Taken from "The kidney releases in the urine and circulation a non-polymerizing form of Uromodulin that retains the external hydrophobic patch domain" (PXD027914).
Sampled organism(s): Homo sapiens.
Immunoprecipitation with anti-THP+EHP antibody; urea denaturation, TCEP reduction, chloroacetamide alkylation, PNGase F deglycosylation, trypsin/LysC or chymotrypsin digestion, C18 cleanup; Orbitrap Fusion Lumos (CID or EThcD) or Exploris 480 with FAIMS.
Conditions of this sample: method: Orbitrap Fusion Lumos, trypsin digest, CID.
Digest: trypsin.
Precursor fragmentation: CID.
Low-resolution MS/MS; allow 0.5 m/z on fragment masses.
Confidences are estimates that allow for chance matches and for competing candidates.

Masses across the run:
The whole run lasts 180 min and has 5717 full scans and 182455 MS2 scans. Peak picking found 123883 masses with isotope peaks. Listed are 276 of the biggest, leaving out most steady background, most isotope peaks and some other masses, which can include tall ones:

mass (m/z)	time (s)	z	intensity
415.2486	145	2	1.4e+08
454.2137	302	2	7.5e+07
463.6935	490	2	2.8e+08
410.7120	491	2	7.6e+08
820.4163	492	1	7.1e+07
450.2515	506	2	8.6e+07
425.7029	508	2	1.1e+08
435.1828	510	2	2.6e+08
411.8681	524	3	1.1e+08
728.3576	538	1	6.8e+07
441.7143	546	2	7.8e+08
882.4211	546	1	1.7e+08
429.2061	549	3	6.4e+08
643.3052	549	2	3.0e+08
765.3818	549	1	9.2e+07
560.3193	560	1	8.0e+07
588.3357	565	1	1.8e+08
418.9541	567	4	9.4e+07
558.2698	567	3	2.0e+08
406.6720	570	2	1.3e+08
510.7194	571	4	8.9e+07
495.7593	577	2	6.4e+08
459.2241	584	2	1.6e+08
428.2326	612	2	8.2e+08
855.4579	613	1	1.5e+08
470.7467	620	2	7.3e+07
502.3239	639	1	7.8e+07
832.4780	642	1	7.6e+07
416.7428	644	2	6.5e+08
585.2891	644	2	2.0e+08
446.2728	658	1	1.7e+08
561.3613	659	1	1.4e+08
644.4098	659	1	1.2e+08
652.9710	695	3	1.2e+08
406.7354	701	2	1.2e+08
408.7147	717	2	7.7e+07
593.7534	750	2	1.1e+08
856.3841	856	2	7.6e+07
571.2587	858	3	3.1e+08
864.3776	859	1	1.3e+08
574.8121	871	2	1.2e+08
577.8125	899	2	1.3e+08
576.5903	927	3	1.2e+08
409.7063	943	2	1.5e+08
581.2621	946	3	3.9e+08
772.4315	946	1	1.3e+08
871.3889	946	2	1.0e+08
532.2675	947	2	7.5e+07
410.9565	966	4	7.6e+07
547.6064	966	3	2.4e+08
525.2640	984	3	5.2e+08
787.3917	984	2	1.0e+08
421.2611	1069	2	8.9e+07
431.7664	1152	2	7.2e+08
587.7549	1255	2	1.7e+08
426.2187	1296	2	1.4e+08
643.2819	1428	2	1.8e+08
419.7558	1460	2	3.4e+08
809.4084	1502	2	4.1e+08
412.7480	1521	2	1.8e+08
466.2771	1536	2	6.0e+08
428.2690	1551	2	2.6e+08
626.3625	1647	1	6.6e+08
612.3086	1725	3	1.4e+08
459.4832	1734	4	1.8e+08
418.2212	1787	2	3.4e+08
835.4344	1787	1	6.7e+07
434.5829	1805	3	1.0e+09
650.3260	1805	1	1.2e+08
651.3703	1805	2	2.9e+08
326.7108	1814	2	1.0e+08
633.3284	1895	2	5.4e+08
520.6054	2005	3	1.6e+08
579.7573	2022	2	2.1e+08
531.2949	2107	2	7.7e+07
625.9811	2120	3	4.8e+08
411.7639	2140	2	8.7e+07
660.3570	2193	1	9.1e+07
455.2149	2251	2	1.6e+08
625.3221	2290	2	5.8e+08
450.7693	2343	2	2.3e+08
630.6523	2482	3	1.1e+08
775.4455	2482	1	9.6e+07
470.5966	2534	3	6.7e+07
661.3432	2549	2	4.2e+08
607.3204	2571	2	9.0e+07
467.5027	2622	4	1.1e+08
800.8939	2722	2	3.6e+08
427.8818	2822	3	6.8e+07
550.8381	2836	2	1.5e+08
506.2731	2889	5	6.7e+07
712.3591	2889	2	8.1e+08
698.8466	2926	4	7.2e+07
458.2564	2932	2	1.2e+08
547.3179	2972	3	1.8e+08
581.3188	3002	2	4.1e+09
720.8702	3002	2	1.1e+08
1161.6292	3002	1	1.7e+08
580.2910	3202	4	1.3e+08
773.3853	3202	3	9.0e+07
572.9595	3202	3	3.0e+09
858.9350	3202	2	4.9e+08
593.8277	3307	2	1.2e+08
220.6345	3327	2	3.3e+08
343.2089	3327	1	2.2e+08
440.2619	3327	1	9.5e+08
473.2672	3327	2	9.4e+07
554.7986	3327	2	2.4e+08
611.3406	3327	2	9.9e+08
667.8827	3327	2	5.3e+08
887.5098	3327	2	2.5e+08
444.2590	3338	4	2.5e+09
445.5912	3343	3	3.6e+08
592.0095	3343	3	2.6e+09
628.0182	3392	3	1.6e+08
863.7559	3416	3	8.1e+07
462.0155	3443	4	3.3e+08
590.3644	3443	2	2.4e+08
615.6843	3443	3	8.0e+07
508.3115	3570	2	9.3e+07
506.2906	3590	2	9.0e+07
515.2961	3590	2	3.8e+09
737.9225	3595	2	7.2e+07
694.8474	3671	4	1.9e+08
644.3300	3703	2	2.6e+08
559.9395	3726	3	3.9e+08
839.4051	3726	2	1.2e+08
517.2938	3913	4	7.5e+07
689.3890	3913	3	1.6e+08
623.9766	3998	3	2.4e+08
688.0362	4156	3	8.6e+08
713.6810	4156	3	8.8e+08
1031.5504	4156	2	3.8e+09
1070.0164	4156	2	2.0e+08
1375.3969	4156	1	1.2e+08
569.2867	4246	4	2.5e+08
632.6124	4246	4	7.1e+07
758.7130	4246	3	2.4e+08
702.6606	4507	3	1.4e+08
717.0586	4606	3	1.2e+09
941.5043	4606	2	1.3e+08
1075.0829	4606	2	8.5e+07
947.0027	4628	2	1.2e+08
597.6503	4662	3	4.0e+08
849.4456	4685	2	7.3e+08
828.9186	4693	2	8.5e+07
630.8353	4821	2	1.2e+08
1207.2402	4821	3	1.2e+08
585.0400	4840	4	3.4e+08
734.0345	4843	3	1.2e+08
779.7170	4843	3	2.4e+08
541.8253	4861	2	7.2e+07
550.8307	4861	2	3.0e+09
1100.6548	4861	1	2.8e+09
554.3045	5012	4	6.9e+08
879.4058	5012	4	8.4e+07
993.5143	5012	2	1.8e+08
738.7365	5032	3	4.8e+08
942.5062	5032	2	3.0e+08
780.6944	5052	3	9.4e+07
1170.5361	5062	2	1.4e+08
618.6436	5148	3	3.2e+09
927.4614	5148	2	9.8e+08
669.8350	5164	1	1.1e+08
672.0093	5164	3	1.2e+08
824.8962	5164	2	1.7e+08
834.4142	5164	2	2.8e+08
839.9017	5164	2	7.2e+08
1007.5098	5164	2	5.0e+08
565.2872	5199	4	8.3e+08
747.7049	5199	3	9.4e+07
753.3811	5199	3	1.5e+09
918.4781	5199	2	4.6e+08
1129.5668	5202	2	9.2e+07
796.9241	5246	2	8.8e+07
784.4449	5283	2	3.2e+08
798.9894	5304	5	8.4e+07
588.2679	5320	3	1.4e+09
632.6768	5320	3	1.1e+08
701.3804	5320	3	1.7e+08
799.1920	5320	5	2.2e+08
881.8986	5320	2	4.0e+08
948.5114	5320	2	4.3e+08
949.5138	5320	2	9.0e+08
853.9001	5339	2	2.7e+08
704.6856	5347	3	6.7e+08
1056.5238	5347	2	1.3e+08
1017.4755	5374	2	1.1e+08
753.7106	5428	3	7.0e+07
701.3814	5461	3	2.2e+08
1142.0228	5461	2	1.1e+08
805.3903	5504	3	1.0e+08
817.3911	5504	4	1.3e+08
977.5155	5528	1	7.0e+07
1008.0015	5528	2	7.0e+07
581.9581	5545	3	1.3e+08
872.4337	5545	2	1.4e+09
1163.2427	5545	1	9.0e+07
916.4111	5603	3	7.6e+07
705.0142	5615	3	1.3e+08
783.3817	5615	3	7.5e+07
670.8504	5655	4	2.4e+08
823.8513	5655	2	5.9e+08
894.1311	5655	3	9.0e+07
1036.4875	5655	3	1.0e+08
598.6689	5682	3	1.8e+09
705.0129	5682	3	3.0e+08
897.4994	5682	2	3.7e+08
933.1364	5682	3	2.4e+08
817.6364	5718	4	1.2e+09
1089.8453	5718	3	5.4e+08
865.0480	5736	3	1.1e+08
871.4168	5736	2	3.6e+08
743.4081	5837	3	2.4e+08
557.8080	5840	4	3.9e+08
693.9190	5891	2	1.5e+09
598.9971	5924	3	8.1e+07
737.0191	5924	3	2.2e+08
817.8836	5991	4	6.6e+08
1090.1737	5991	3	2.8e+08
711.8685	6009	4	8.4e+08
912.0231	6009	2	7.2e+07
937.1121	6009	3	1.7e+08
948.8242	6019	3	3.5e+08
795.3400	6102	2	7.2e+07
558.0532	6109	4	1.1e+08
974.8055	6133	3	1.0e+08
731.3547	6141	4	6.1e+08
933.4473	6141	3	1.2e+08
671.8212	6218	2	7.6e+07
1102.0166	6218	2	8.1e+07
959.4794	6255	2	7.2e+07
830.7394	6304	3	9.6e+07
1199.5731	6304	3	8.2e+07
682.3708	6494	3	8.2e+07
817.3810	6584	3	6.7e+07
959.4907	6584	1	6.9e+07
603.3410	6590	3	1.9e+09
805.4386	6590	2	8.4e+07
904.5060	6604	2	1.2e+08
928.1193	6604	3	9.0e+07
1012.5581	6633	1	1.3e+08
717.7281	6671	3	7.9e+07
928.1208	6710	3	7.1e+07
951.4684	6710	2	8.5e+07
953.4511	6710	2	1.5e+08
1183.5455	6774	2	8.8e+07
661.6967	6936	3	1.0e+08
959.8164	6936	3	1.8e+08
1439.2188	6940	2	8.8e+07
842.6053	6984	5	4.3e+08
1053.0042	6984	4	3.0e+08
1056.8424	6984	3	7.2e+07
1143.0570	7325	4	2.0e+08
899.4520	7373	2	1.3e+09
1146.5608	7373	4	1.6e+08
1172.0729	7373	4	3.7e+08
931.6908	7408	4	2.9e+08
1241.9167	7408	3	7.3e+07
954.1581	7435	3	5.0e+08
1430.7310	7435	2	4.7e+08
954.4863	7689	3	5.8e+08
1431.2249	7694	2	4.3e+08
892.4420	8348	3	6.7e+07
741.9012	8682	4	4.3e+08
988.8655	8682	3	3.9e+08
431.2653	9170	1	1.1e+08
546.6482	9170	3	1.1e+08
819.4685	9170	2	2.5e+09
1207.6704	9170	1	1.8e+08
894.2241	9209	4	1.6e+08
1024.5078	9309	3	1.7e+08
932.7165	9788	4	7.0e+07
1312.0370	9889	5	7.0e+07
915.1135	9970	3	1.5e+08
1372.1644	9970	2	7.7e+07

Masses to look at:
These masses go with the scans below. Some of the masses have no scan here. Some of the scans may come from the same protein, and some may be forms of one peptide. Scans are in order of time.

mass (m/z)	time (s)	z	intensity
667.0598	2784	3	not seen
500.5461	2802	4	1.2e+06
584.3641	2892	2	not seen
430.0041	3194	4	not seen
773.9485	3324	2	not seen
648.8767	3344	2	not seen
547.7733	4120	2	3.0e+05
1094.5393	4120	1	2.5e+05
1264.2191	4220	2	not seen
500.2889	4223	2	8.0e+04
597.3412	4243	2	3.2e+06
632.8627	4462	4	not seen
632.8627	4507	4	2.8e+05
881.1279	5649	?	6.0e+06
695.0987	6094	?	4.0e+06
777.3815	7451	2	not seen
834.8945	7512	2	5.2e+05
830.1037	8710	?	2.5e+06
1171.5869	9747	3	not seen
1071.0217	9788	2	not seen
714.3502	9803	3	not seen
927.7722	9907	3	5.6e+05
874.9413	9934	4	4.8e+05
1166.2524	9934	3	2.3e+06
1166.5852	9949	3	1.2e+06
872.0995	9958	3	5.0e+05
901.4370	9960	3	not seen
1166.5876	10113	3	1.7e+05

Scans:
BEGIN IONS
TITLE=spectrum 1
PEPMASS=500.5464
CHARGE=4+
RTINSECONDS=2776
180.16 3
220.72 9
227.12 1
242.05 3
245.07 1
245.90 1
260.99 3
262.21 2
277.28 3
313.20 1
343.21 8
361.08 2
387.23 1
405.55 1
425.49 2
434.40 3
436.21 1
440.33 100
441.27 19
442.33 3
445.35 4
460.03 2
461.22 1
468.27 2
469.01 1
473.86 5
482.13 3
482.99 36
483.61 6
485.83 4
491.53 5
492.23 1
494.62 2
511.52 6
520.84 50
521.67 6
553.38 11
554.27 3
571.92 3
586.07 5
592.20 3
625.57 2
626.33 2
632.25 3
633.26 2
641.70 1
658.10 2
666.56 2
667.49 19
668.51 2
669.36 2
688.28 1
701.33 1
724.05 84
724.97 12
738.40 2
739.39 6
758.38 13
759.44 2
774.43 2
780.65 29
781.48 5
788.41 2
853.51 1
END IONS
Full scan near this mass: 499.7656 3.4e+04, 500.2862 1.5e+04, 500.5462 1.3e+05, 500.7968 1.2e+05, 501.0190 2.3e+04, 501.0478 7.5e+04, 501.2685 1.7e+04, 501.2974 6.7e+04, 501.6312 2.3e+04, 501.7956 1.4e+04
Shortlist:
1) PKGVALHRPDVYLLPPAR | very likely
From: Immunoglobulin heavy constant mu (IGHM, P01871) (or a close relative)
Ion assignments:
m/z 220.72: y4^2+
m/z 277.28: y5^2+
m/z 343.21: y3
m/z 440.33: y4
m/z 441.27: y4 M+1
m/z 482.99: b13^3+
m/z 520.84: b14^3+
m/z 553.38: y5
m/z 554.27: y5 M+1
m/z 592.20: y16^3+
m/z 667.49: b12^2+
m/z 724.05: b13^2+
m/z 780.65: b14^2+

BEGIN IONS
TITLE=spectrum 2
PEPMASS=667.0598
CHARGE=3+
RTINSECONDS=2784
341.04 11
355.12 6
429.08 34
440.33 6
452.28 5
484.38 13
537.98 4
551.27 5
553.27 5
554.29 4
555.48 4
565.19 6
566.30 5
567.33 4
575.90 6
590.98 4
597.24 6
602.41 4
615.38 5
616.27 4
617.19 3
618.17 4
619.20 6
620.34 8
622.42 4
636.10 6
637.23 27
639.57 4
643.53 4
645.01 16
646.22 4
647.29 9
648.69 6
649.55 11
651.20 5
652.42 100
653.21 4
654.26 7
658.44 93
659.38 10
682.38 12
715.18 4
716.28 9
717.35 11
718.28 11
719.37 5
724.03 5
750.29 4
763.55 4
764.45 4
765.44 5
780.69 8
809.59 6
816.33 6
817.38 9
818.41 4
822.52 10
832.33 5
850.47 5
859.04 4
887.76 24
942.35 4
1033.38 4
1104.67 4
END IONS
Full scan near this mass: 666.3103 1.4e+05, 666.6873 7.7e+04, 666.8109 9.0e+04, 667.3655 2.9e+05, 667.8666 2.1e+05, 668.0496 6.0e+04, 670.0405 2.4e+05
Shortlist:
1) PKGVALHRPDVYLLPPAR | long shot
From: Immunoglobulin heavy constant mu (IGHM, P01871) (or a close relative), if the peptide is right
Ion assignments:
m/z 440.33: y4
m/z 658.44: b12-H2O^2+
m/z 717.35: y12^2+
m/z 724.03: b13^2+
m/z 780.69: b14^2+
m/z 809.59: y14^2+
m/z 859.04: y15^2+
m/z 887.76: y16^2+

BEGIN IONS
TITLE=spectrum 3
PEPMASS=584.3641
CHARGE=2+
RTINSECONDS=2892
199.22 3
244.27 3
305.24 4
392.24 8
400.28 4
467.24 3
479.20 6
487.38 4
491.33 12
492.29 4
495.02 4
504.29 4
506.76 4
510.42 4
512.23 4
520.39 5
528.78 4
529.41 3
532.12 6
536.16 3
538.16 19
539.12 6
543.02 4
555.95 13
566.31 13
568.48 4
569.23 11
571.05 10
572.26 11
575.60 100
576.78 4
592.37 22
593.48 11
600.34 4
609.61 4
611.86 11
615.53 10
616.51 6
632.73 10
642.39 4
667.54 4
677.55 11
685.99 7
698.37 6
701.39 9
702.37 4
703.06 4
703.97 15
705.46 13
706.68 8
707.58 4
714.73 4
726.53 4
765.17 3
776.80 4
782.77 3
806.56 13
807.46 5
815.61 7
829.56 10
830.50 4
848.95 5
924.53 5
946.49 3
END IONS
Shortlist:
1) PLKQTISRPK | near certain
From: Immunoglobulin heavy constant mu (IGHM, P01871) (or a close relative)
Ion assignments:
m/z 244.27: y2
m/z 400.28: y3
m/z 467.24: b4
m/z 487.38: y4
m/z 568.48: b5
m/z 575.60: precursor-H2O^2+
m/z 600.34: y5
m/z 701.39: y6
m/z 702.37: y6 M+1
m/z 829.56: y7
m/z 830.50: y7 M+1
m/z 924.53: b8

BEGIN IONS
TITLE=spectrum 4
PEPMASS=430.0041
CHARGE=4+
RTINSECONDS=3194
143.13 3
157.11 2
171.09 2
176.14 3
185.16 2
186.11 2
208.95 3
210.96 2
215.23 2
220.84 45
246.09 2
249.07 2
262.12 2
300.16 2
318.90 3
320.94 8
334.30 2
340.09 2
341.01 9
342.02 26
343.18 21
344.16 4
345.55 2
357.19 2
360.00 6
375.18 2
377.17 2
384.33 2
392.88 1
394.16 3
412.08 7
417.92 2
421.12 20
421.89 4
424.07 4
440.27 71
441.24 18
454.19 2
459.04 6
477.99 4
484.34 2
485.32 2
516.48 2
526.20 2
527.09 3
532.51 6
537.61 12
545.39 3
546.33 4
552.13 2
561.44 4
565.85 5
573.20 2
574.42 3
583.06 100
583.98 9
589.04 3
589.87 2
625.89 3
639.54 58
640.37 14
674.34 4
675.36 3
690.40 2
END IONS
Against scan 1, the neutral mass is about 282.17 Da lighter. Shared peaks include scan 1's y4 and y4^2+. Moved by the same mass, divided by the ion's charge: that scan's b13^2+ to 583.06 (b10^2+ here), b14^2+ to 639.54 (b11^2+ here).
Shortlist:
1) VALHRPDVYLLPPAR | near certain
From: Immunoglobulin heavy constant mu (IGHM, P01871) (or a close relative)
Ion assignments:
m/z 220.84: y4^2+
m/z 246.09: y2
m/z 421.12: b4
m/z 440.27: y4
m/z 441.24: y4 M+1
m/z 583.06: b10^2+
m/z 639.54: b11^2+
m/z 674.34: b6

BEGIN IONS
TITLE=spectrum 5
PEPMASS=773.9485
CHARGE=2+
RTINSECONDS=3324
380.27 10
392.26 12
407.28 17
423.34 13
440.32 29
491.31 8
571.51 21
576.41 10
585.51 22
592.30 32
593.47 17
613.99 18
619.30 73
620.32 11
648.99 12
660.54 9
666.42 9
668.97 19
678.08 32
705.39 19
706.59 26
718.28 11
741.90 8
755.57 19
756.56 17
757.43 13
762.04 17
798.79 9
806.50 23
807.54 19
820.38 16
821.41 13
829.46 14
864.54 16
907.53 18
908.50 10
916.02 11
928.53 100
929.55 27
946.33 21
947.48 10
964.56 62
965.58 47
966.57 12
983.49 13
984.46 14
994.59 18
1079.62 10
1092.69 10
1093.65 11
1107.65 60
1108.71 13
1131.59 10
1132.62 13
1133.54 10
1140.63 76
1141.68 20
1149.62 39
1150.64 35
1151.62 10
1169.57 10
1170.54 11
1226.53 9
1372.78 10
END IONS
Shortlist:
1) LHRPDVYLLPPAR | near certain
From: Immunoglobulin heavy constant mu (IGHM, P01871) (or a close relative)
Ion assignments:
m/z 407.28: b3
m/z 440.32: y4
m/z 619.30: b5
m/z 620.32: b5 M+1
m/z 648.99: y11^2+
m/z 666.42: y6
m/z 718.28: b6
m/z 829.46: y7
m/z 928.53: y8
m/z 929.55: y8 M+1
m/z 994.59: b8
m/z 1079.62: a9
m/z 1107.65: b9
m/z 1108.71: b9 M+1
m/z 1140.63: y10
m/z 1141.68: y10 M+1
m/z 1372.78: b12

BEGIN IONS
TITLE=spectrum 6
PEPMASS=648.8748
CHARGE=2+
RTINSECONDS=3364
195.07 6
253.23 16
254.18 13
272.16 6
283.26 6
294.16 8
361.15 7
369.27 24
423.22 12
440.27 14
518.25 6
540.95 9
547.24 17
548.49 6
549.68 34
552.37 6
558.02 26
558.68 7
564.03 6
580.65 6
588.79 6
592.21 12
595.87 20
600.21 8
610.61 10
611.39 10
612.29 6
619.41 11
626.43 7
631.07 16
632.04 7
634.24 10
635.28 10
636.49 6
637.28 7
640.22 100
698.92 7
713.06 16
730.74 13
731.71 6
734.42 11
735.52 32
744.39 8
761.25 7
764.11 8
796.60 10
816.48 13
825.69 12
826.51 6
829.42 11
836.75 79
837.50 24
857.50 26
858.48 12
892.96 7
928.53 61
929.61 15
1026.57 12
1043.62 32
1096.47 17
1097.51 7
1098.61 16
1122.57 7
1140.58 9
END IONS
Relative to scan 5, this peptide measures about 250.15 Da lighter. Recurring here: that scan's y4, y7, y8 and y10. Moved by the same mass: that scan's b5 to 369.27 (b3 here), b8 to 744.39 (b6 here), b9 to 857.50 (b7 here).
Shortlist:
1) RPDVYLLPPAR | near certain
From: Immunoglobulin heavy constant mu (IGHM, P01871) (or a close relative)
Ion assignments:
m/z 254.18: b2
m/z 369.27: b3
m/z 423.22: y4-NH3
m/z 440.27: y4
m/z 640.22: precursor-H2O^2+
m/z 744.39: b6
m/z 829.42: y7
m/z 857.50: b7
m/z 858.48: b7 M+1
m/z 928.53: y8
m/z 929.61: y8 M+1
m/z 1026.57: y9-NH3
m/z 1043.62: y9
m/z 1140.58: y10

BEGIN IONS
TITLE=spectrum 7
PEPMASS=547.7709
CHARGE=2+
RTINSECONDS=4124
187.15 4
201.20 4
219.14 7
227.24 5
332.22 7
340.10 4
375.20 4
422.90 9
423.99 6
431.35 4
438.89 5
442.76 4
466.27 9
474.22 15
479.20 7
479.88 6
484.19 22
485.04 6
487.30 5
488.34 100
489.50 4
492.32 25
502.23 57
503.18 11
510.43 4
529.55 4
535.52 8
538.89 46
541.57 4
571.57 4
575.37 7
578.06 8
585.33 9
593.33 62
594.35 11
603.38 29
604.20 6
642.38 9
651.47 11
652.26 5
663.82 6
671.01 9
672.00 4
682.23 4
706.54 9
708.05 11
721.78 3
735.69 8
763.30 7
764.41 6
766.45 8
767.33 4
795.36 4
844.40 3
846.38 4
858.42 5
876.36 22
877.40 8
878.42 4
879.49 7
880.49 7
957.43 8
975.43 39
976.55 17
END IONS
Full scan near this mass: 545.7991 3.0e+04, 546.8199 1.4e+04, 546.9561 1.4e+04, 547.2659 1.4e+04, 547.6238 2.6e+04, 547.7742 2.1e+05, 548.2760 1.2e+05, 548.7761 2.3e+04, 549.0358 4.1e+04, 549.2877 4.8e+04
Shortlist:
1) ESATITC[Carbamidomethyl]LVT | near certain
From: Immunoglobulin heavy constant mu (IGHM, P01871) (or a close relative)
Ion assignments:
m/z 201.20: y2-H2O
m/z 219.14: y2
m/z 332.22: y3
m/z 474.22: y4-H2O or a5
m/z 484.19: b5-H2O
m/z 485.04: b5-H2O M+1
m/z 492.32: y4
m/z 502.23: b5
m/z 503.18: b5 M+1
m/z 538.89: precursor-H2O^2+
m/z 585.33: b6-H2O
m/z 593.33: y5
m/z 594.35: y5 M+1
m/z 603.38: b6
m/z 604.20: b6 M+1
m/z 706.54: y6
m/z 763.30: b7
m/z 858.42: b8-H2O
m/z 876.36: b8
m/z 877.40: b8 M+1
m/z 957.43: b9-H2O
m/z 975.43: b9
m/z 976.55: b9 M+1

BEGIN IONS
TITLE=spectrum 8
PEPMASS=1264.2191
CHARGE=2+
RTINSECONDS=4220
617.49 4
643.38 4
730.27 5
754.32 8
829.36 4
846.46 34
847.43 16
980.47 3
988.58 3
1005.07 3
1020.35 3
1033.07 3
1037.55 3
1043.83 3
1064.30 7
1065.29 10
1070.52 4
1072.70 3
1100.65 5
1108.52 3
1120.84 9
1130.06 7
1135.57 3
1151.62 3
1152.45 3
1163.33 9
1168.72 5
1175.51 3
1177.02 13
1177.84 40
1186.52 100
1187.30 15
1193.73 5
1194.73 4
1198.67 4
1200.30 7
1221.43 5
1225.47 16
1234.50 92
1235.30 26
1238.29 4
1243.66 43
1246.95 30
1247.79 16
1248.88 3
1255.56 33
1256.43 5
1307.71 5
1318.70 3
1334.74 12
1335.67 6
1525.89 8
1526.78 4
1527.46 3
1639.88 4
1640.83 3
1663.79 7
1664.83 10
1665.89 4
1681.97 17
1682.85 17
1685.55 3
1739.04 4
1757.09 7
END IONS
Shortlist:
1) GVALHRPDVYLLPPAREQLNLR | very likely
From: Immunoglobulin heavy constant mu (IGHM, P01871) (or a close relative)
Ion assignments:
m/z 617.49: b6-NH3
m/z 643.38: y5
m/z 754.32: y6-H2O
m/z 829.36: b8-NH3
m/z 846.46: b8
m/z 847.43: b8 M+1
m/z 1108.52: b10
m/z 1120.84: b20^2+
m/z 1177.02: b21^2+ or y20-H2O^2+
m/z 1186.52: y20^2+
m/z 1193.73: y10
m/z 1194.73: y10 M+1
m/z 1255.56: precursor-H2O^2+
m/z 1334.74: b12
m/z 1335.67: b12 M+1
m/z 1664.83: y14-NH3
m/z 1665.89: y14-NH3 M+1
m/z 1681.97: y14
m/z 1682.85: y14 M+1
m/z 1739.04: b16-NH3

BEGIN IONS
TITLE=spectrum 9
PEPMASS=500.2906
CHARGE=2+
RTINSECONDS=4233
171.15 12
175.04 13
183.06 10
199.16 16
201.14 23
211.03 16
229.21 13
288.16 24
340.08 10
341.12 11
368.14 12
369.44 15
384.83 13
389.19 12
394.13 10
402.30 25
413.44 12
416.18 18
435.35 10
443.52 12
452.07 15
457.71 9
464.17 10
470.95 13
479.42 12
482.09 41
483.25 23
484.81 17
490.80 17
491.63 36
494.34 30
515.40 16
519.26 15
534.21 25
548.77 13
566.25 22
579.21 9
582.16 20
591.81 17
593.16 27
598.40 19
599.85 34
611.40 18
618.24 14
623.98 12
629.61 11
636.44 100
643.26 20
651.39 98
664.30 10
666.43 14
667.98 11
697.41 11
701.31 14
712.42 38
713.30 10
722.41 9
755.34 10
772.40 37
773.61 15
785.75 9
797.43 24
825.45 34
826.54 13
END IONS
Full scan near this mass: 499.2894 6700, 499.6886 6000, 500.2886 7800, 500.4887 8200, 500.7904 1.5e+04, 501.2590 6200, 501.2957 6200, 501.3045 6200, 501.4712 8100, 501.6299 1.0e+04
Shortlist:
1) AREQLNLR | near certain
From: Immunoglobulin heavy constant mu (IGHM, P01871) (or a close relative)
Ion assignments:
m/z 175.04: y1
m/z 211.03: b2-NH3
m/z 288.16: y2
m/z 340.08: b3-NH3
m/z 402.30: y3
m/z 491.63: precursor-H2O^2+
m/z 515.40: y4
m/z 598.40: b5
m/z 643.26: y5
m/z 712.42: b6
m/z 713.30: b6 M+1
m/z 772.40: y6
m/z 825.45: b7
m/z 826.54: b7 M+1

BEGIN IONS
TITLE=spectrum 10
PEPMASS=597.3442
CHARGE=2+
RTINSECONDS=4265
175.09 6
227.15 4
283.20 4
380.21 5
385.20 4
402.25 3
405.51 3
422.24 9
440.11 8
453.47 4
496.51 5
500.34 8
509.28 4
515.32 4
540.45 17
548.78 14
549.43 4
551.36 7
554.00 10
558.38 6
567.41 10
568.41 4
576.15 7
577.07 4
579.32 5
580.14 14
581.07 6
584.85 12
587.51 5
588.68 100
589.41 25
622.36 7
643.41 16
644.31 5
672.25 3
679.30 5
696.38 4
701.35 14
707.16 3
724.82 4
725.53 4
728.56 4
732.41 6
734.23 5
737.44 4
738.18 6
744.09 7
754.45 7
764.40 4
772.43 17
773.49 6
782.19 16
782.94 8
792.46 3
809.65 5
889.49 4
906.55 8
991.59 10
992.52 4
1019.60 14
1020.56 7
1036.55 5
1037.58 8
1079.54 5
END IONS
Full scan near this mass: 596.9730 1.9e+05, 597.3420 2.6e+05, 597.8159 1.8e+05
Against scan 9, this peptide measures about 194.11 Da heavier. Shared peaks include scan 9's y1, y3, y4, y5 and y6. Moved by the same mass: that scan's b5 to 792.46 (b7 here), b6 to 906.55 (b8 here), b7 to 1019.60 (b9 here).
Shortlist:
1) PPAREQLNLR | near certain
From: Immunoglobulin heavy constant mu (IGHM, P01871) (or a close relative)
Ion assignments:
m/z 175.09: y1
m/z 385.20: y3-NH3
m/z 402.25: y3
m/z 422.24: b4
m/z 500.34: y8^2+
m/z 515.32: y4
m/z 548.78: y9^2+
m/z 551.36: b5
m/z 588.68: precursor-H2O^2+
m/z 643.41: y5
m/z 644.31: y5 M+1
m/z 679.30: b6
m/z 754.45: y6-H2O
m/z 772.43: y6
m/z 773.49: y6 M+1
m/z 792.46: b7
m/z 889.49: b8-NH3
m/z 906.55: b8
m/z 991.59: a9
m/z 1019.60: b9
m/z 1020.56: b9 M+1

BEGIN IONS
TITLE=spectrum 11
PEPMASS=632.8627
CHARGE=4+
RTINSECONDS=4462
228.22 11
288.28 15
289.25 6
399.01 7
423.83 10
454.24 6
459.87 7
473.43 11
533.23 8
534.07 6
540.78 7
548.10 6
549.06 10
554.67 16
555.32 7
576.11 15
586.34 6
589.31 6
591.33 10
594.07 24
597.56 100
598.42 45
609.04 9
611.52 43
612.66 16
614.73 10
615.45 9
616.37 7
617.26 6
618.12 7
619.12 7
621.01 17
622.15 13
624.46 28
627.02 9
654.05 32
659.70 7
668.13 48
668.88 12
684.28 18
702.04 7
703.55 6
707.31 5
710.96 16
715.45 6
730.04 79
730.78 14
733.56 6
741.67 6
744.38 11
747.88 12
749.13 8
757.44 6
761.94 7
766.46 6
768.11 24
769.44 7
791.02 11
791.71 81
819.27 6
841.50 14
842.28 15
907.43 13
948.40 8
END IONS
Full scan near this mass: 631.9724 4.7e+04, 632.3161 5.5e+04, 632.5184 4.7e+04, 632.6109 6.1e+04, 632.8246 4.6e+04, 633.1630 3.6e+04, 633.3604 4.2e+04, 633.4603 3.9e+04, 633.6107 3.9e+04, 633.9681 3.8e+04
Shortlist:
1) GVALHRPDVYLLPPAREQLNLR as its M+1 isotope | very likely
From: Immunoglobulin heavy constant mu (IGHM, P01871) (or a close relative)
Ion assignments:
m/z 228.22: b3
m/z 288.28: y2
m/z 423.83: b8^2+
m/z 473.43: b9^2+
m/z 549.06: y9^2+
m/z 597.56: y10^2+
m/z 611.52: b11^2+
m/z 654.05: y11^2+
m/z 668.13: b12^2+
m/z 684.28: y17^3+
m/z 730.04: y18^3+
m/z 841.50: y14^2+

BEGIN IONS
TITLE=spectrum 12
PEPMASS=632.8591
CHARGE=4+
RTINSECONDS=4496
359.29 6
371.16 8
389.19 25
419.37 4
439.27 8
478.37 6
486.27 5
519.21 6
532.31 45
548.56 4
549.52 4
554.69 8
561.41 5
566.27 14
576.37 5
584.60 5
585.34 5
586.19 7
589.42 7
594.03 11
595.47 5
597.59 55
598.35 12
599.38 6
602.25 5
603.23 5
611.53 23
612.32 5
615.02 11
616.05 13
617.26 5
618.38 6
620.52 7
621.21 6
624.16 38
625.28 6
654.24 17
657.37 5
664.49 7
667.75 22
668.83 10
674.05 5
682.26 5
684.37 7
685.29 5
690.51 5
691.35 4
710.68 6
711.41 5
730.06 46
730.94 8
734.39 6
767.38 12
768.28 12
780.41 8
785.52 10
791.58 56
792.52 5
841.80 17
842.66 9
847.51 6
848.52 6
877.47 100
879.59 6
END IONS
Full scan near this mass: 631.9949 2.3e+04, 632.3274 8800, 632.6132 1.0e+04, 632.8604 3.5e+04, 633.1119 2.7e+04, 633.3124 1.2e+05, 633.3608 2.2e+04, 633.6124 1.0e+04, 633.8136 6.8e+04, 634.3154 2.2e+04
Shortlist:
1) GVALHRPDVYLLPPAREQ[Deamidated]LNLR | toss-up
2) GVALHRPDVYLLPPAREQLN[Deamidated]LR | long shot
3) GVALHRPDVYLLPPAREQLNLR as its M+1 isotope | long shot
From: Immunoglobulin heavy constant mu (IGHM, P01871) (or a close relative)
Ion assignments under the best match:
m/z 478.37: b5
m/z 554.69: b10^2+
m/z 611.53: b11^2+
m/z 654.24: y11^2+
m/z 667.75: b12^2+
m/z 730.06: y18^3+
m/z 785.52: b21^3+ or y20-H2O^3+
m/z 791.58: y20^3+ or b15-H2O^2+
m/z 841.80: y14^2+

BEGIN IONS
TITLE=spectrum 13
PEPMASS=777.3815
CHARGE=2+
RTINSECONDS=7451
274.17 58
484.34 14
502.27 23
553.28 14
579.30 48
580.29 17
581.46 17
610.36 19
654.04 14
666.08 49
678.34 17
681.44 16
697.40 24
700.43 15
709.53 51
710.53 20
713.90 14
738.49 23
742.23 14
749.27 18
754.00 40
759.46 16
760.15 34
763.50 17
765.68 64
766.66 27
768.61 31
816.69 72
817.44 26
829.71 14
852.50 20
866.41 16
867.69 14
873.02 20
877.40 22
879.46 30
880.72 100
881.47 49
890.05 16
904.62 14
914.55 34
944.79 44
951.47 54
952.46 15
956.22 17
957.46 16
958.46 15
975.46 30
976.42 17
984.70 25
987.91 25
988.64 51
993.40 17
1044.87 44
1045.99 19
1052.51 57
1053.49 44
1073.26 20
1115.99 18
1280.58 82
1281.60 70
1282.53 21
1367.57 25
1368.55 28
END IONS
Against scan 7, this peptide measures about 459.22 Da heavier. Shared peaks include that scan's b5 and b9. Moved by the same mass: scan 7's y2 to 678.34 (y7 here), y4 to 951.47 (y9 here), y5 to 1052.51 (y10 here).
Shortlist:
1) ESATITC[Carbamidomethyl]LVTGFSPA | near certain
From: Immunoglobulin heavy constant mu (IGHM, P01871) (or a close relative)
Ion assignments:
m/z 274.17: y3
m/z 484.34: b5-H2O
m/z 502.27: b5
m/z 579.30: y6
m/z 580.29: y6 M+1
m/z 678.34: y7
m/z 768.61: precursor-H2O^2+
m/z 951.47: y9
m/z 952.46: y9 M+1
m/z 975.46: b9
m/z 976.42: b9 M+1
m/z 1052.51: y10
m/z 1053.49: y10 M+1
m/z 1280.58: b12
m/z 1281.60: b12 M+1
m/z 1367.57: b13

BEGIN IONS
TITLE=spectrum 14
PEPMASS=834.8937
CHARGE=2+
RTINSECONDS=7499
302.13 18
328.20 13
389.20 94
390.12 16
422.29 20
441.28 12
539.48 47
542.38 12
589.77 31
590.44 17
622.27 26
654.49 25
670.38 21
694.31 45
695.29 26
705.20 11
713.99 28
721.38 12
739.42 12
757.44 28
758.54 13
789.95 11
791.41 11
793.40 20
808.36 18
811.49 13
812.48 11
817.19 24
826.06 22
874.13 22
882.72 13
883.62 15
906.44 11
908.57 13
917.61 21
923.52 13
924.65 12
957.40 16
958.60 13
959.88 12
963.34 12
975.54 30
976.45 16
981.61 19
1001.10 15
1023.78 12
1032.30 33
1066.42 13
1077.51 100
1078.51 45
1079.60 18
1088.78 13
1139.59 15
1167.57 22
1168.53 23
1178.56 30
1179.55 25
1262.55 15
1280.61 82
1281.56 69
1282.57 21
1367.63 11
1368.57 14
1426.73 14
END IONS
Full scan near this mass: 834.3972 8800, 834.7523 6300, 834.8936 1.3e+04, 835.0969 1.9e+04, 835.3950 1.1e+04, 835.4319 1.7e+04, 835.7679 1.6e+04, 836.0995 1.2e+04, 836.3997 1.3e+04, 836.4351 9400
Against scan 13, the neutral mass is about 115.02 Da heavier. The peaks in common include scan 13's b9 and b13. Shifted by that mass: that scan's y6 to 694.31 (y7 here), y7 to 793.40 (y8 here), y9 to 1066.42 (y10 here), y10 to 1167.57 (y11 here).
Shortlist:
1) ESATITC[Carbamidomethyl]LVTGFSPAD | near certain
From: Immunoglobulin heavy constant mu (IGHM, P01871) (or a close relative)
Ion assignments:
m/z 302.13: y3
m/z 389.20: y4 or b4
m/z 694.31: y7
m/z 695.29: y7 M+1
m/z 793.40: y8
m/z 826.06: precursor-H2O^2+
m/z 906.44: y9
m/z 957.40: b9-H2O
m/z 975.54: b9
m/z 976.45: b9 M+1
m/z 1066.42: y10
m/z 1167.57: y11
m/z 1262.55: b12-H2O or y12-H2O
m/z 1280.61: y12
m/z 1281.56: y12 M+1
m/z 1367.63: b13

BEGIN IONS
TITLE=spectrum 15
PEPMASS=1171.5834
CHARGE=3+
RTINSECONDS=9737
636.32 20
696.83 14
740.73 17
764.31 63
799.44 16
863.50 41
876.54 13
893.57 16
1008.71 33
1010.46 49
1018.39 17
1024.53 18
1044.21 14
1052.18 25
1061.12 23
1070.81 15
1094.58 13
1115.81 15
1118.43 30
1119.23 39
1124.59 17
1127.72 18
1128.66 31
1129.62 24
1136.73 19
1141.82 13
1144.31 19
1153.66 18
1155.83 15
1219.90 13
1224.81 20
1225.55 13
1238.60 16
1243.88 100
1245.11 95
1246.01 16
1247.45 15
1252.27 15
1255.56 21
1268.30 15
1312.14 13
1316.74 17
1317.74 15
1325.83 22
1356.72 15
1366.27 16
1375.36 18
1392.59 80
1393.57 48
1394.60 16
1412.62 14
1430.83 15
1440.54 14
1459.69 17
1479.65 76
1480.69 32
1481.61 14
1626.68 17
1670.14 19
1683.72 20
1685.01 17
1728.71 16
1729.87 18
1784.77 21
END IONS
Shortlist:
1) EQLNLRESATITC[Carbamidomethyl]LVTGFSPADVFVQWM[Oxidation]QR | very likely
From: Immunoglobulin heavy constant mu (IGHM, P01871) (or a close relative)
Ion assignments:
m/z 636.32: y4
m/z 696.83: y11^2+
m/z 764.31: y5
m/z 863.50: y6
m/z 1008.71: b18-H2O^2+
m/z 1010.46: y7
m/z 1024.53: b9-NH3
m/z 1052.18: b19-H2O^2+
m/z 1061.12: b19^2+
m/z 1124.59: b10-H2O
m/z 1128.66: y29^3+
m/z 1238.60: b11-NH3
m/z 1252.27: b23^2+
m/z 1255.56: b11
m/z 1316.74: b24-H2O^2+
m/z 1325.83: b24^2+
m/z 1356.72: b12
m/z 1366.27: b25-H2O^2+
m/z 1375.36: b25^2+
m/z 1392.59: y11
m/z 1393.57: y11 M+1
m/z 1479.65: y12
m/z 1480.69: y12 M+1
m/z 1626.68: y13
m/z 1683.72: y14
m/z 1728.71: b15
m/z 1729.87: b15 M+1
m/z 1784.77: y15

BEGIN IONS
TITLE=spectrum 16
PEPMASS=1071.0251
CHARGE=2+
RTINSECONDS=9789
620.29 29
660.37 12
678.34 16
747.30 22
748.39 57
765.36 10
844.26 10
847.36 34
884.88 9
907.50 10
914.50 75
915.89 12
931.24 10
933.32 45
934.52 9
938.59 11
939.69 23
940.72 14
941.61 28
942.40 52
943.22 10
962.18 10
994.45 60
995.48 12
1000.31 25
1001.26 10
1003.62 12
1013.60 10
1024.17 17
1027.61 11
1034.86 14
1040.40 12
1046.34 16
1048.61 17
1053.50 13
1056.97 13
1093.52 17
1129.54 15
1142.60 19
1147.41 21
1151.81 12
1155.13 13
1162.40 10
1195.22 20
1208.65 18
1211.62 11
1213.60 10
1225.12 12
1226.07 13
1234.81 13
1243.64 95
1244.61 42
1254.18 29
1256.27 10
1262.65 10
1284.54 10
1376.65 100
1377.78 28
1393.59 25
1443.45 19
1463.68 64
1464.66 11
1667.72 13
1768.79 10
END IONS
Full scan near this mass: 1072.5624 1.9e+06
Shortlist:
1) C[Carbamidomethyl]LVTGFSPADVFVQWMQR | near certain
From: Immunoglobulin heavy constant mu (IGHM, P01871) (or a close relative)
Ion assignments:
m/z 620.29: y4
m/z 660.37: b6-H2O
m/z 678.34: b6
m/z 747.30: b7-H2O
m/z 748.39: y5
m/z 765.36: b7
m/z 844.26: b8-H2O
m/z 847.36: y6
m/z 884.88: y15^2+
m/z 933.32: b9
m/z 994.45: y7
m/z 995.48: y7 M+1
m/z 1048.61: b10
m/z 1093.52: y8
m/z 1129.54: b11-H2O
m/z 1147.41: b11
m/z 1208.65: y9
m/z 1262.65: y10-NH3
m/z 1376.65: y11
m/z 1377.78: y11 M+1
m/z 1393.59: b13
m/z 1463.68: y12
m/z 1464.66: y12 M+1
m/z 1667.72: y14
m/z 1768.79: y15

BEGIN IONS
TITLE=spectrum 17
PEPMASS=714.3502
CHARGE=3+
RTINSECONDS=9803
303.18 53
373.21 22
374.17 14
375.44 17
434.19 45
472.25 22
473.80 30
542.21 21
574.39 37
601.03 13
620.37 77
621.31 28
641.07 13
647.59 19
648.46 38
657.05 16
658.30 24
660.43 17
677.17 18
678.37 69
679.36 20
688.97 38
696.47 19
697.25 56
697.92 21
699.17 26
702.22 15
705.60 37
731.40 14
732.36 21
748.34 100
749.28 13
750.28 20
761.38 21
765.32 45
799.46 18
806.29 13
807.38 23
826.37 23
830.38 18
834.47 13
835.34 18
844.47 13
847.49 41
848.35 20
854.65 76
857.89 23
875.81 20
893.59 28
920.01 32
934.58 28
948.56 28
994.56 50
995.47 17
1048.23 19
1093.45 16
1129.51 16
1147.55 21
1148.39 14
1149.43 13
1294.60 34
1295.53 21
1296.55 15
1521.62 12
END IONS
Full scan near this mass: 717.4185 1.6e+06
Same neutral mass as scan 16, at another charge and at about the same time. Shared peaks include scan 16's b6, b7, b11, y4, y5, y6, y7 and y8.
Shortlist:
1) C[Carbamidomethyl]LVTGFSPADVFVQWMQR | near certain
From: Immunoglobulin heavy constant mu (IGHM, P01871) (or a close relative)
Ion assignments:
m/z 303.18: y2
m/z 373.21: b3
m/z 434.19: y3
m/z 574.39: b11^2+
m/z 620.37: y4
m/z 621.31: y4 M+1
m/z 678.37: b6
m/z 679.36: b6 M+1
m/z 688.97: y11^2+
m/z 697.25: b13^2+
m/z 732.36: y12^2+
m/z 748.34: y5
m/z 749.28: y5 M+1
m/z 761.38: b14^2+
m/z 765.32: b7
m/z 806.29: y13^2+
m/z 830.38: y6-NH3
m/z 834.47: y14^2+
m/z 844.47: b8-H2O
m/z 847.49: y6
m/z 848.35: y6 M+1
m/z 854.65: b15^2+
m/z 920.01: b16^2+
m/z 934.58: y16^2+
m/z 994.56: y7
m/z 995.47: y7 M+1
m/z 1093.45: y8
m/z 1129.51: b11-H2O
m/z 1147.55: b11
m/z 1148.39: b11 M+1
m/z 1294.60: b12
m/z 1295.53: b12 M+1
m/z 1521.62: b14

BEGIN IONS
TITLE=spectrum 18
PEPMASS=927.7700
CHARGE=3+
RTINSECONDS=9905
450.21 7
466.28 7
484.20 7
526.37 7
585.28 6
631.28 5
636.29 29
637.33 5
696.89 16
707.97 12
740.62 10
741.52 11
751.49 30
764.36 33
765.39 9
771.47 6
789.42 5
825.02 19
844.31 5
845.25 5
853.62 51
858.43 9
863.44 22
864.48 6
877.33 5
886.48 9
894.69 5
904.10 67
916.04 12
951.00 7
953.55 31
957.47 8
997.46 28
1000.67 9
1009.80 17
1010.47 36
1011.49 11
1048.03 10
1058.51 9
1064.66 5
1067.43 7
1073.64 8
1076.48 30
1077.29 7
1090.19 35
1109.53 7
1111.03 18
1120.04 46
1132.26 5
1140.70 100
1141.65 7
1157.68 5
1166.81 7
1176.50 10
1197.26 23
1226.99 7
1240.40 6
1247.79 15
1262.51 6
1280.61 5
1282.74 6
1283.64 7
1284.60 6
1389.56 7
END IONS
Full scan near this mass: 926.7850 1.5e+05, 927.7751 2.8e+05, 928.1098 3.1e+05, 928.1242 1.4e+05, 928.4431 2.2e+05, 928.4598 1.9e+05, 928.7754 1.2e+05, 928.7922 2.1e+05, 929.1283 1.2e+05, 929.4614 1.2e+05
Against scan 15, this peptide measures about 731.44 Da lighter. Recurring here: that scan's y4, y5, y6 and y7. Shifted by that mass, divided by the ion's charge: that scan's b23^2+ to 886.48 (b17^2+ here).
Shortlist:
1) ESATITC[Carbamidomethyl]LVTGFSPADVFVQWM[Oxidation]QR with a sodium ion in place of a proton (+21.982 Da); the site is not settled | very likely
From: Immunoglobulin heavy constant mu (IGHM, P01871) (or a close relative)
Ion assignments:
m/z 450.21: y3
m/z 484.20: b5-H2O
m/z 585.28: b6-H2O
m/z 636.29: y4
m/z 637.33: y4 M+1
m/z 707.97: y11^2+
m/z 751.49: y12^2+
m/z 764.36: y5
m/z 765.39: y5 M+1
m/z 825.02: y13^2+
m/z 853.62: y14^2+
m/z 858.43: b8-H2O
m/z 863.44: y6
m/z 864.48: y6 M+1
m/z 886.48: b17^2+
m/z 904.10: y15^2+
m/z 951.00: b18-H2O^2+
m/z 953.55: y16^2+
m/z 957.47: b9-H2O
m/z 1000.67: b19-H2O^2+
m/z 1009.80: b19^2+ or y17^2+
m/z 1010.47: y7
m/z 1011.49: y7 M+1
m/z 1058.51: b10-H2O
m/z 1064.66: b20-H2O^2+
m/z 1073.64: b20^2+
m/z 1076.48: b10
m/z 1077.29: b10 M+1
m/z 1090.19: y18^2+
m/z 1109.53: y8
m/z 1140.70: y19^2+
m/z 1157.68: b21-H2O^2+
m/z 1197.26: y20^2+
m/z 1247.79: y21^2+
m/z 1280.61: b12

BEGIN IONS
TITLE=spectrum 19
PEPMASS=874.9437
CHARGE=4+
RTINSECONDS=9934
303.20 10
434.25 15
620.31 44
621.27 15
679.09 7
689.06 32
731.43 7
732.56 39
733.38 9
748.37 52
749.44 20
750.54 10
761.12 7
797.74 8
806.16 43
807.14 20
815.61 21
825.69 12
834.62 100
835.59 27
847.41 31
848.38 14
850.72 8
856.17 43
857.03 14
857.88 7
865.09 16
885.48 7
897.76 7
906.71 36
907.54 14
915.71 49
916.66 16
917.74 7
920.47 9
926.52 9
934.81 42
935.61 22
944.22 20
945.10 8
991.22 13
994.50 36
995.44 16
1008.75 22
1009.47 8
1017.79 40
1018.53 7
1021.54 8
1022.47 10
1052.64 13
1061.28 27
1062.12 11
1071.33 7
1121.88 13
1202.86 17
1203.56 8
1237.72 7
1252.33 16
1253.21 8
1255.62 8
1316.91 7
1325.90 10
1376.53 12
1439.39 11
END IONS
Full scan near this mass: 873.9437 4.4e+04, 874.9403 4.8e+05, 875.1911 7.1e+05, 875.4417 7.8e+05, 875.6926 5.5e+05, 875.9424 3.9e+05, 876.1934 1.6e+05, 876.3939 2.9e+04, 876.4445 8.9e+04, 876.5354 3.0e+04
Relative to scan 15, the neutral mass is about 15.98 Da lighter. The peaks in common include that scan's b11, b19^2+, b23^2+ and b24^2+. Moved by the same mass: scan 15's y4 to 620.31, y5 to 748.37, y6 to 847.41, y7 to 994.50, y11 to 1376.53.
Shortlist:
1) EQLNLRESATITC[Carbamidomethyl]LVTGFSPADVFVQWMQR | near certain
From: Immunoglobulin heavy constant mu (IGHM, P01871) (or a close relative)
Ion assignments:
m/z 303.20: y2
m/z 434.25: y3
m/z 620.31: y4
m/z 621.27: y4 M+1
m/z 679.09: b12^2+
m/z 689.06: y11^2+
m/z 731.43: y5-NH3
m/z 732.56: y12^2+
m/z 748.37: y5
m/z 749.44: y5 M+1
m/z 806.16: y13^2+
m/z 815.61: b14^2+
m/z 834.62: y14^2+
m/z 847.41: y6
m/z 848.38: y6 M+1
m/z 856.17: b15-H2O^2+
m/z 865.09: b15^2+
m/z 906.71: b16-H2O^2+
m/z 915.71: b16^2+
m/z 934.81: y16^2+
m/z 944.22: b17^2+
m/z 991.22: y17^2+
m/z 994.50: y7
m/z 995.44: y7 M+1
m/z 1008.75: b18-H2O^2+
m/z 1017.79: b18^2+
m/z 1061.28: b19^2+
m/z 1071.33: y18^2+
m/z 1121.88: y19^2+
m/z 1202.86: b22^2+
m/z 1237.72: b11-H2O
m/z 1252.33: b23^2+
m/z 1255.62: b11
m/z 1316.91: b24-H2O^2+
m/z 1325.90: b24^2+
m/z 1376.53: y11
m/z 1439.39: b26^2+

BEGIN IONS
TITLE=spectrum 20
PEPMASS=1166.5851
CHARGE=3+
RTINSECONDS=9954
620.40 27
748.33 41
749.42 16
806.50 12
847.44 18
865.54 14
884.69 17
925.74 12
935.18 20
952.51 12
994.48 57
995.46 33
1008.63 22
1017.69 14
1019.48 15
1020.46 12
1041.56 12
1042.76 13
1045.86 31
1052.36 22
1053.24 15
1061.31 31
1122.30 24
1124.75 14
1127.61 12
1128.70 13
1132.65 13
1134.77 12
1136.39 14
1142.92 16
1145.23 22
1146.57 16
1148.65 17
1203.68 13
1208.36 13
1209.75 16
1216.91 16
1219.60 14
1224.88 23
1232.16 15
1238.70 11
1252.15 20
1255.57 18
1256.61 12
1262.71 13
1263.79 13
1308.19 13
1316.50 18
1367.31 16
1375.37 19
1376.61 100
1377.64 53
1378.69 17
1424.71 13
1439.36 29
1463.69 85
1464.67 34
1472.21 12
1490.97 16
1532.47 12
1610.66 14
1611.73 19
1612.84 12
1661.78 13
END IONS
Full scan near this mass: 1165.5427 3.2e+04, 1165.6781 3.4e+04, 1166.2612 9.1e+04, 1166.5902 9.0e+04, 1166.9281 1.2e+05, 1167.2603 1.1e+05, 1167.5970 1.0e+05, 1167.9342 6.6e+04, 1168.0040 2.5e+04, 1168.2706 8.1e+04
Shortlist:
1) EQLNLRESATITC[Carbamidomethyl]LVTGFSPADVFVQWMQR as its M+1 isotope | very likely
From: Immunoglobulin heavy constant mu (IGHM, P01871) (or a close relative)
Ion assignments:
m/z 620.40: y4
m/z 748.33: y5
m/z 749.42: y5 M+1
m/z 847.44: y6
m/z 952.51: b8-H2O
m/z 994.48: y7
m/z 995.46: y7 M+1
m/z 1008.63: b18-H2O^2+
m/z 1017.69: b18^2+
m/z 1041.56: b9
m/z 1061.31: b19^2+
m/z 1145.23: b21^2+
m/z 1252.15: b23^2+
m/z 1375.37: b25^2+
m/z 1376.61: y11
m/z 1377.64: y11 M+1
m/z 1439.36: b26^2+
m/z 1463.69: y12
m/z 1464.67: y12 M+1
m/z 1532.47: b27^2+
m/z 1610.66: y13
m/z 1661.78: b29^2+

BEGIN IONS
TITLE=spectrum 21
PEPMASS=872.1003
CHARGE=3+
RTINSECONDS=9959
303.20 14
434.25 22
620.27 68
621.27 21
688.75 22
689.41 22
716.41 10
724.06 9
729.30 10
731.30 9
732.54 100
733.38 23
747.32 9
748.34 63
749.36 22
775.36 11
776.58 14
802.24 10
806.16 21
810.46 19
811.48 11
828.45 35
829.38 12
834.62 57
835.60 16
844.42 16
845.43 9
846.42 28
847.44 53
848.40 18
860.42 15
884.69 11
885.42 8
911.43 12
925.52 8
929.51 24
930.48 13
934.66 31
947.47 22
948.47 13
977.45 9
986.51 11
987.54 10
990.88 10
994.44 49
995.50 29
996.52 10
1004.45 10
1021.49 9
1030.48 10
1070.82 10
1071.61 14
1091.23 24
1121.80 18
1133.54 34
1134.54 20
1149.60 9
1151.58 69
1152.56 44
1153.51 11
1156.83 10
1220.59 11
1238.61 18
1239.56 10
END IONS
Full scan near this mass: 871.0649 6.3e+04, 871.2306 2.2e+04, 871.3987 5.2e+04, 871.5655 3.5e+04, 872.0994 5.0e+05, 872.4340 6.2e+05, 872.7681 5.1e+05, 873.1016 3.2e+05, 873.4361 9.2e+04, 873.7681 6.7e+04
Compared with scan 16, this peptide measures about 473.24 Da heavier. The peaks in common include scan 16's y4, y5, y6 and y7. Shifted by that mass, divided by the ion's charge: that scan's b6 to 1151.58 (b11 here), b7 to 1238.61 (b12 here), y15^2+ to 1121.80 (y19^2+ here).
Shortlist:
1) SATITC[Carbamidomethyl]LVTGFSPADVFVQWMQR | near certain
From: Immunoglobulin heavy constant mu (IGHM, P01871) (or a close relative)
Ion assignments:
m/z 303.20: y2
m/z 434.25: y3
m/z 620.27: y4
m/z 621.27: y4 M+1
m/z 688.75: y11^2+
m/z 729.30: b7-H2O
m/z 731.30: y5-NH3
m/z 732.54: y12^2+
m/z 747.32: b7
m/z 748.34: y5
m/z 749.36: y5 M+1
m/z 806.16: y13^2+
m/z 828.45: b8-H2O
m/z 834.62: y14^2+
m/z 846.42: b8
m/z 847.44: y6
m/z 848.40: y6 M+1
m/z 885.42: y15^2+
m/z 934.66: y16^2+
m/z 947.47: b9
m/z 948.47: b9 M+1
m/z 977.45: y7-NH3
m/z 986.51: b10-H2O
m/z 994.44: y7
m/z 995.50: y7 M+1
m/z 1004.45: b10
m/z 1091.23: b20^2+
m/z 1121.80: y19^2+
m/z 1133.54: b11-H2O
m/z 1134.54: b11-H2O M+1
m/z 1151.58: b11
m/z 1152.56: b11 M+1
m/z 1156.83: b21^2+
m/z 1220.59: b22^2+ or b12-H2O
m/z 1238.61: b12
m/z 1239.56: b12 M+1

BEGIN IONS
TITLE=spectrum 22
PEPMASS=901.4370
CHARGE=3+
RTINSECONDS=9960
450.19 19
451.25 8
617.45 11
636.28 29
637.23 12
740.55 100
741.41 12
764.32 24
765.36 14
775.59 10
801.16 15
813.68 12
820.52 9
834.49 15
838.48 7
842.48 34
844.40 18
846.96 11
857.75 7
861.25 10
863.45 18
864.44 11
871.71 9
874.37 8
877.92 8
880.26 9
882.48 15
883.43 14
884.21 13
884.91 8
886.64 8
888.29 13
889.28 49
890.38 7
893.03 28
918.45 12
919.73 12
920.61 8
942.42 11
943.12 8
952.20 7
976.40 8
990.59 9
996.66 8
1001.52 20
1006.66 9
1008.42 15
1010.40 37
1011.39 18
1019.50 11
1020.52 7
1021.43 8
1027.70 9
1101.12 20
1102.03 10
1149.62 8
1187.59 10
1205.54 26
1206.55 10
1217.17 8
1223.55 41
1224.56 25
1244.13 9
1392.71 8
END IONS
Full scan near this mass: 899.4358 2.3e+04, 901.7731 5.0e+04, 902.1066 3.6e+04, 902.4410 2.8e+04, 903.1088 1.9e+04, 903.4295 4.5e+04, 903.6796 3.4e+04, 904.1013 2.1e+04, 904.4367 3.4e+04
Compared with scan 18, this peptide measures about 79.00 Da lighter. The peaks in common include that scan's y3, y4, y5, y6 and y7. Shifted by that mass, divided by the ion's charge: scan 18's b17^2+ to 846.96, y19^2+ to 1101.12.
Shortlist:
1) ESATITCLVTGFSPADVFVQWM[Oxidation]QR | near certain
From: Immunoglobulin heavy constant mu (IGHM, P01871) (or a close relative)
Ion assignments:
m/z 450.19: y3
m/z 636.28: y4
m/z 637.23: y4 M+1
m/z 740.55: y12^2+
m/z 764.32: y5
m/z 765.36: y5 M+1
m/z 842.48: y14^2+
m/z 846.96: b17^2+
m/z 863.45: y6
m/z 864.44: y6 M+1
m/z 893.03: y15^2+
m/z 918.45: b9
m/z 942.42: y16^2+
m/z 1001.52: b10-H2O
m/z 1010.40: y7
m/z 1011.39: y7 M+1
m/z 1019.50: b10
m/z 1020.52: b10 M+1
m/z 1101.12: y19^2+
m/z 1205.54: b12-H2O
m/z 1223.55: b12
m/z 1224.56: y9
m/z 1392.71: y11

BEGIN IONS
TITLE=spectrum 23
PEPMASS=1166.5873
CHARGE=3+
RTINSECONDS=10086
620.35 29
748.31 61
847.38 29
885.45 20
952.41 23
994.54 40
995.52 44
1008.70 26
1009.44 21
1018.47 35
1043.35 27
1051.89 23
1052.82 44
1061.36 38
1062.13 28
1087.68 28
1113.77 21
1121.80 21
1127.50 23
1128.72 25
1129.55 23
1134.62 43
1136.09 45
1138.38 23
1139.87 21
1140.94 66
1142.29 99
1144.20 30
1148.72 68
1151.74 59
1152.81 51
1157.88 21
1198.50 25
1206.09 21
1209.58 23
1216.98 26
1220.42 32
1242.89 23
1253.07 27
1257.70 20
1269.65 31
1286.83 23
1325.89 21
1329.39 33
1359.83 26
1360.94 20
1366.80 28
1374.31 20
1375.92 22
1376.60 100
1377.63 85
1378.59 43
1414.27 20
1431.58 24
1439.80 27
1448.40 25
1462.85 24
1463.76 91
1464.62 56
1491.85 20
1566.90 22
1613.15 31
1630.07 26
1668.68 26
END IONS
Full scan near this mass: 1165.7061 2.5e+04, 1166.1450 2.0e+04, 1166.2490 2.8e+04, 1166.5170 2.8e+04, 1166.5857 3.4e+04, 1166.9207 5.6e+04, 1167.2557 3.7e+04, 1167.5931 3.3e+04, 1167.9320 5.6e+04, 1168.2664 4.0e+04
Shortlist:
1) EQLNLRESATITC[Carbamidomethyl]LVTGFSPADVFVQWMQR as its M+1 isotope | toss-up
2) EQLN[Deamidated]LRESATITC[Carbamidomethyl]LVTGFSPADVFVQWMQR | long shot
From: Immunoglobulin heavy constant mu (IGHM, P01871) (or a close relative), if the peptide is right
Ion assignments under the best match:
m/z 620.35: y4
m/z 748.31: y5
m/z 847.38: y6
m/z 952.41: b8-H2O
m/z 994.54: y7
m/z 1008.70: b18-H2O^2+
m/z 1061.36: b19^2+
m/z 1121.80: y19^2+
m/z 1136.09: b21-H2O^2+
m/z 1325.89: b24^2+
m/z 1376.60: y11
m/z 1377.63: y11 M+1
m/z 1463.76: y12
m/z 1464.62: y12 M+1

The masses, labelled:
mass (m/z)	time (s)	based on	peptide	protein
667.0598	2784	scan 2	PKGVALHRPDVYLLPPAR (only a guess)	IGHM (or a close relative), if the peptide is right
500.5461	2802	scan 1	PKGVALHRPDVYLLPPAR	IGHM (or a close relative)
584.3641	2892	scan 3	PLKQTISRPK	IGHM (or a close relative)
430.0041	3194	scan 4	VALHRPDVYLLPPAR	IGHM (or a close relative)
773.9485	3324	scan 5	LHRPDVYLLPPAR	IGHM (or a close relative)
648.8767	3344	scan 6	RPDVYLLPPAR	IGHM (or a close relative)
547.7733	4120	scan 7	ESATITC[Carbamidomethyl]LVT	IGHM (or a close relative)
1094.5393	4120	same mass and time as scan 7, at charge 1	ESATITC[Carbamidomethyl]LVT	IGHM (or a close relative)
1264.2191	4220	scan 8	GVALHRPDVYLLPPAREQLNLR	IGHM (or a close relative)
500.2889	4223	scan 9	AREQLNLR	IGHM (or a close relative)
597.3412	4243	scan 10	PPAREQLNLR	IGHM (or a close relative)
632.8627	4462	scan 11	GVALHRPDVYLLPPAREQLNLR as its M+1 isotope	IGHM (or a close relative)
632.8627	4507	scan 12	GVALHRPDVYLLPPAREQ[Deamidated]LNLR (modification uncertain)	IGHM (or a close relative)
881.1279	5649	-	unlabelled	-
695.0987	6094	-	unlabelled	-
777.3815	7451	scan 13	ESATITC[Carbamidomethyl]LVTGFSPA	IGHM (or a close relative)
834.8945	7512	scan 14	ESATITC[Carbamidomethyl]LVTGFSPAD	IGHM (or a close relative)
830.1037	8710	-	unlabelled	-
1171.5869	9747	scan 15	EQLNLRESATITC[Carbamidomethyl]LVTGFSPADVFVQWM[Oxidation]QR	IGHM (or a close relative)
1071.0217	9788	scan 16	C[Carbamidomethyl]LVTGFSPADVFVQWMQR	IGHM (or a close relative)
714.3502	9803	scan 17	C[Carbamidomethyl]LVTGFSPADVFVQWMQR	IGHM (or a close relative)
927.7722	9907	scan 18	ESATITC[Carbamidomethyl]LVTGFSPADVFVQWM[Oxidation]QR + a sodium ion in place of a proton (+21.982 Da) (site open)	IGHM (or a close relative)
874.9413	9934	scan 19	EQLNLRESATITC[Carbamidomethyl]LVTGFSPADVFVQWMQR	IGHM (or a close relative)
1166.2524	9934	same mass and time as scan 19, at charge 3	EQLNLRESATITC[Carbamidomethyl]LVTGFSPADVFVQWMQR	IGHM (or a close relative)
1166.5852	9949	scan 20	EQLNLRESATITC[Carbamidomethyl]LVTGFSPADVFVQWMQR as its M+1 isotope	IGHM (or a close relative)
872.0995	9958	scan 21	SATITC[Carbamidomethyl]LVTGFSPADVFVQWMQR	IGHM (or a close relative)
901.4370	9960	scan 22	ESATITCLVTGFSPADVFVQWM[Oxidation]QR	IGHM (or a close relative)
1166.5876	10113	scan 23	EQLNLRESATITC[Carbamidomethyl]LVTGFSPADVFVQWMQR as its M+1 isotope (uncertain)	IGHM (or a close relative), if the peptide is right

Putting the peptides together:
- Scans 1, 3, 4, 5, 6, 7, 8, 9, 10, 11, 12, 13, 14, 15, 16, 17, 18, 19, 20, 21 and 22: 15 peptides of Immunoglobulin heavy constant mu (IGHM, P01871). These scans cover residues 313-368 of its 474 residues. Each could also come from a close relative. Scans 2 and 23 may belong here too.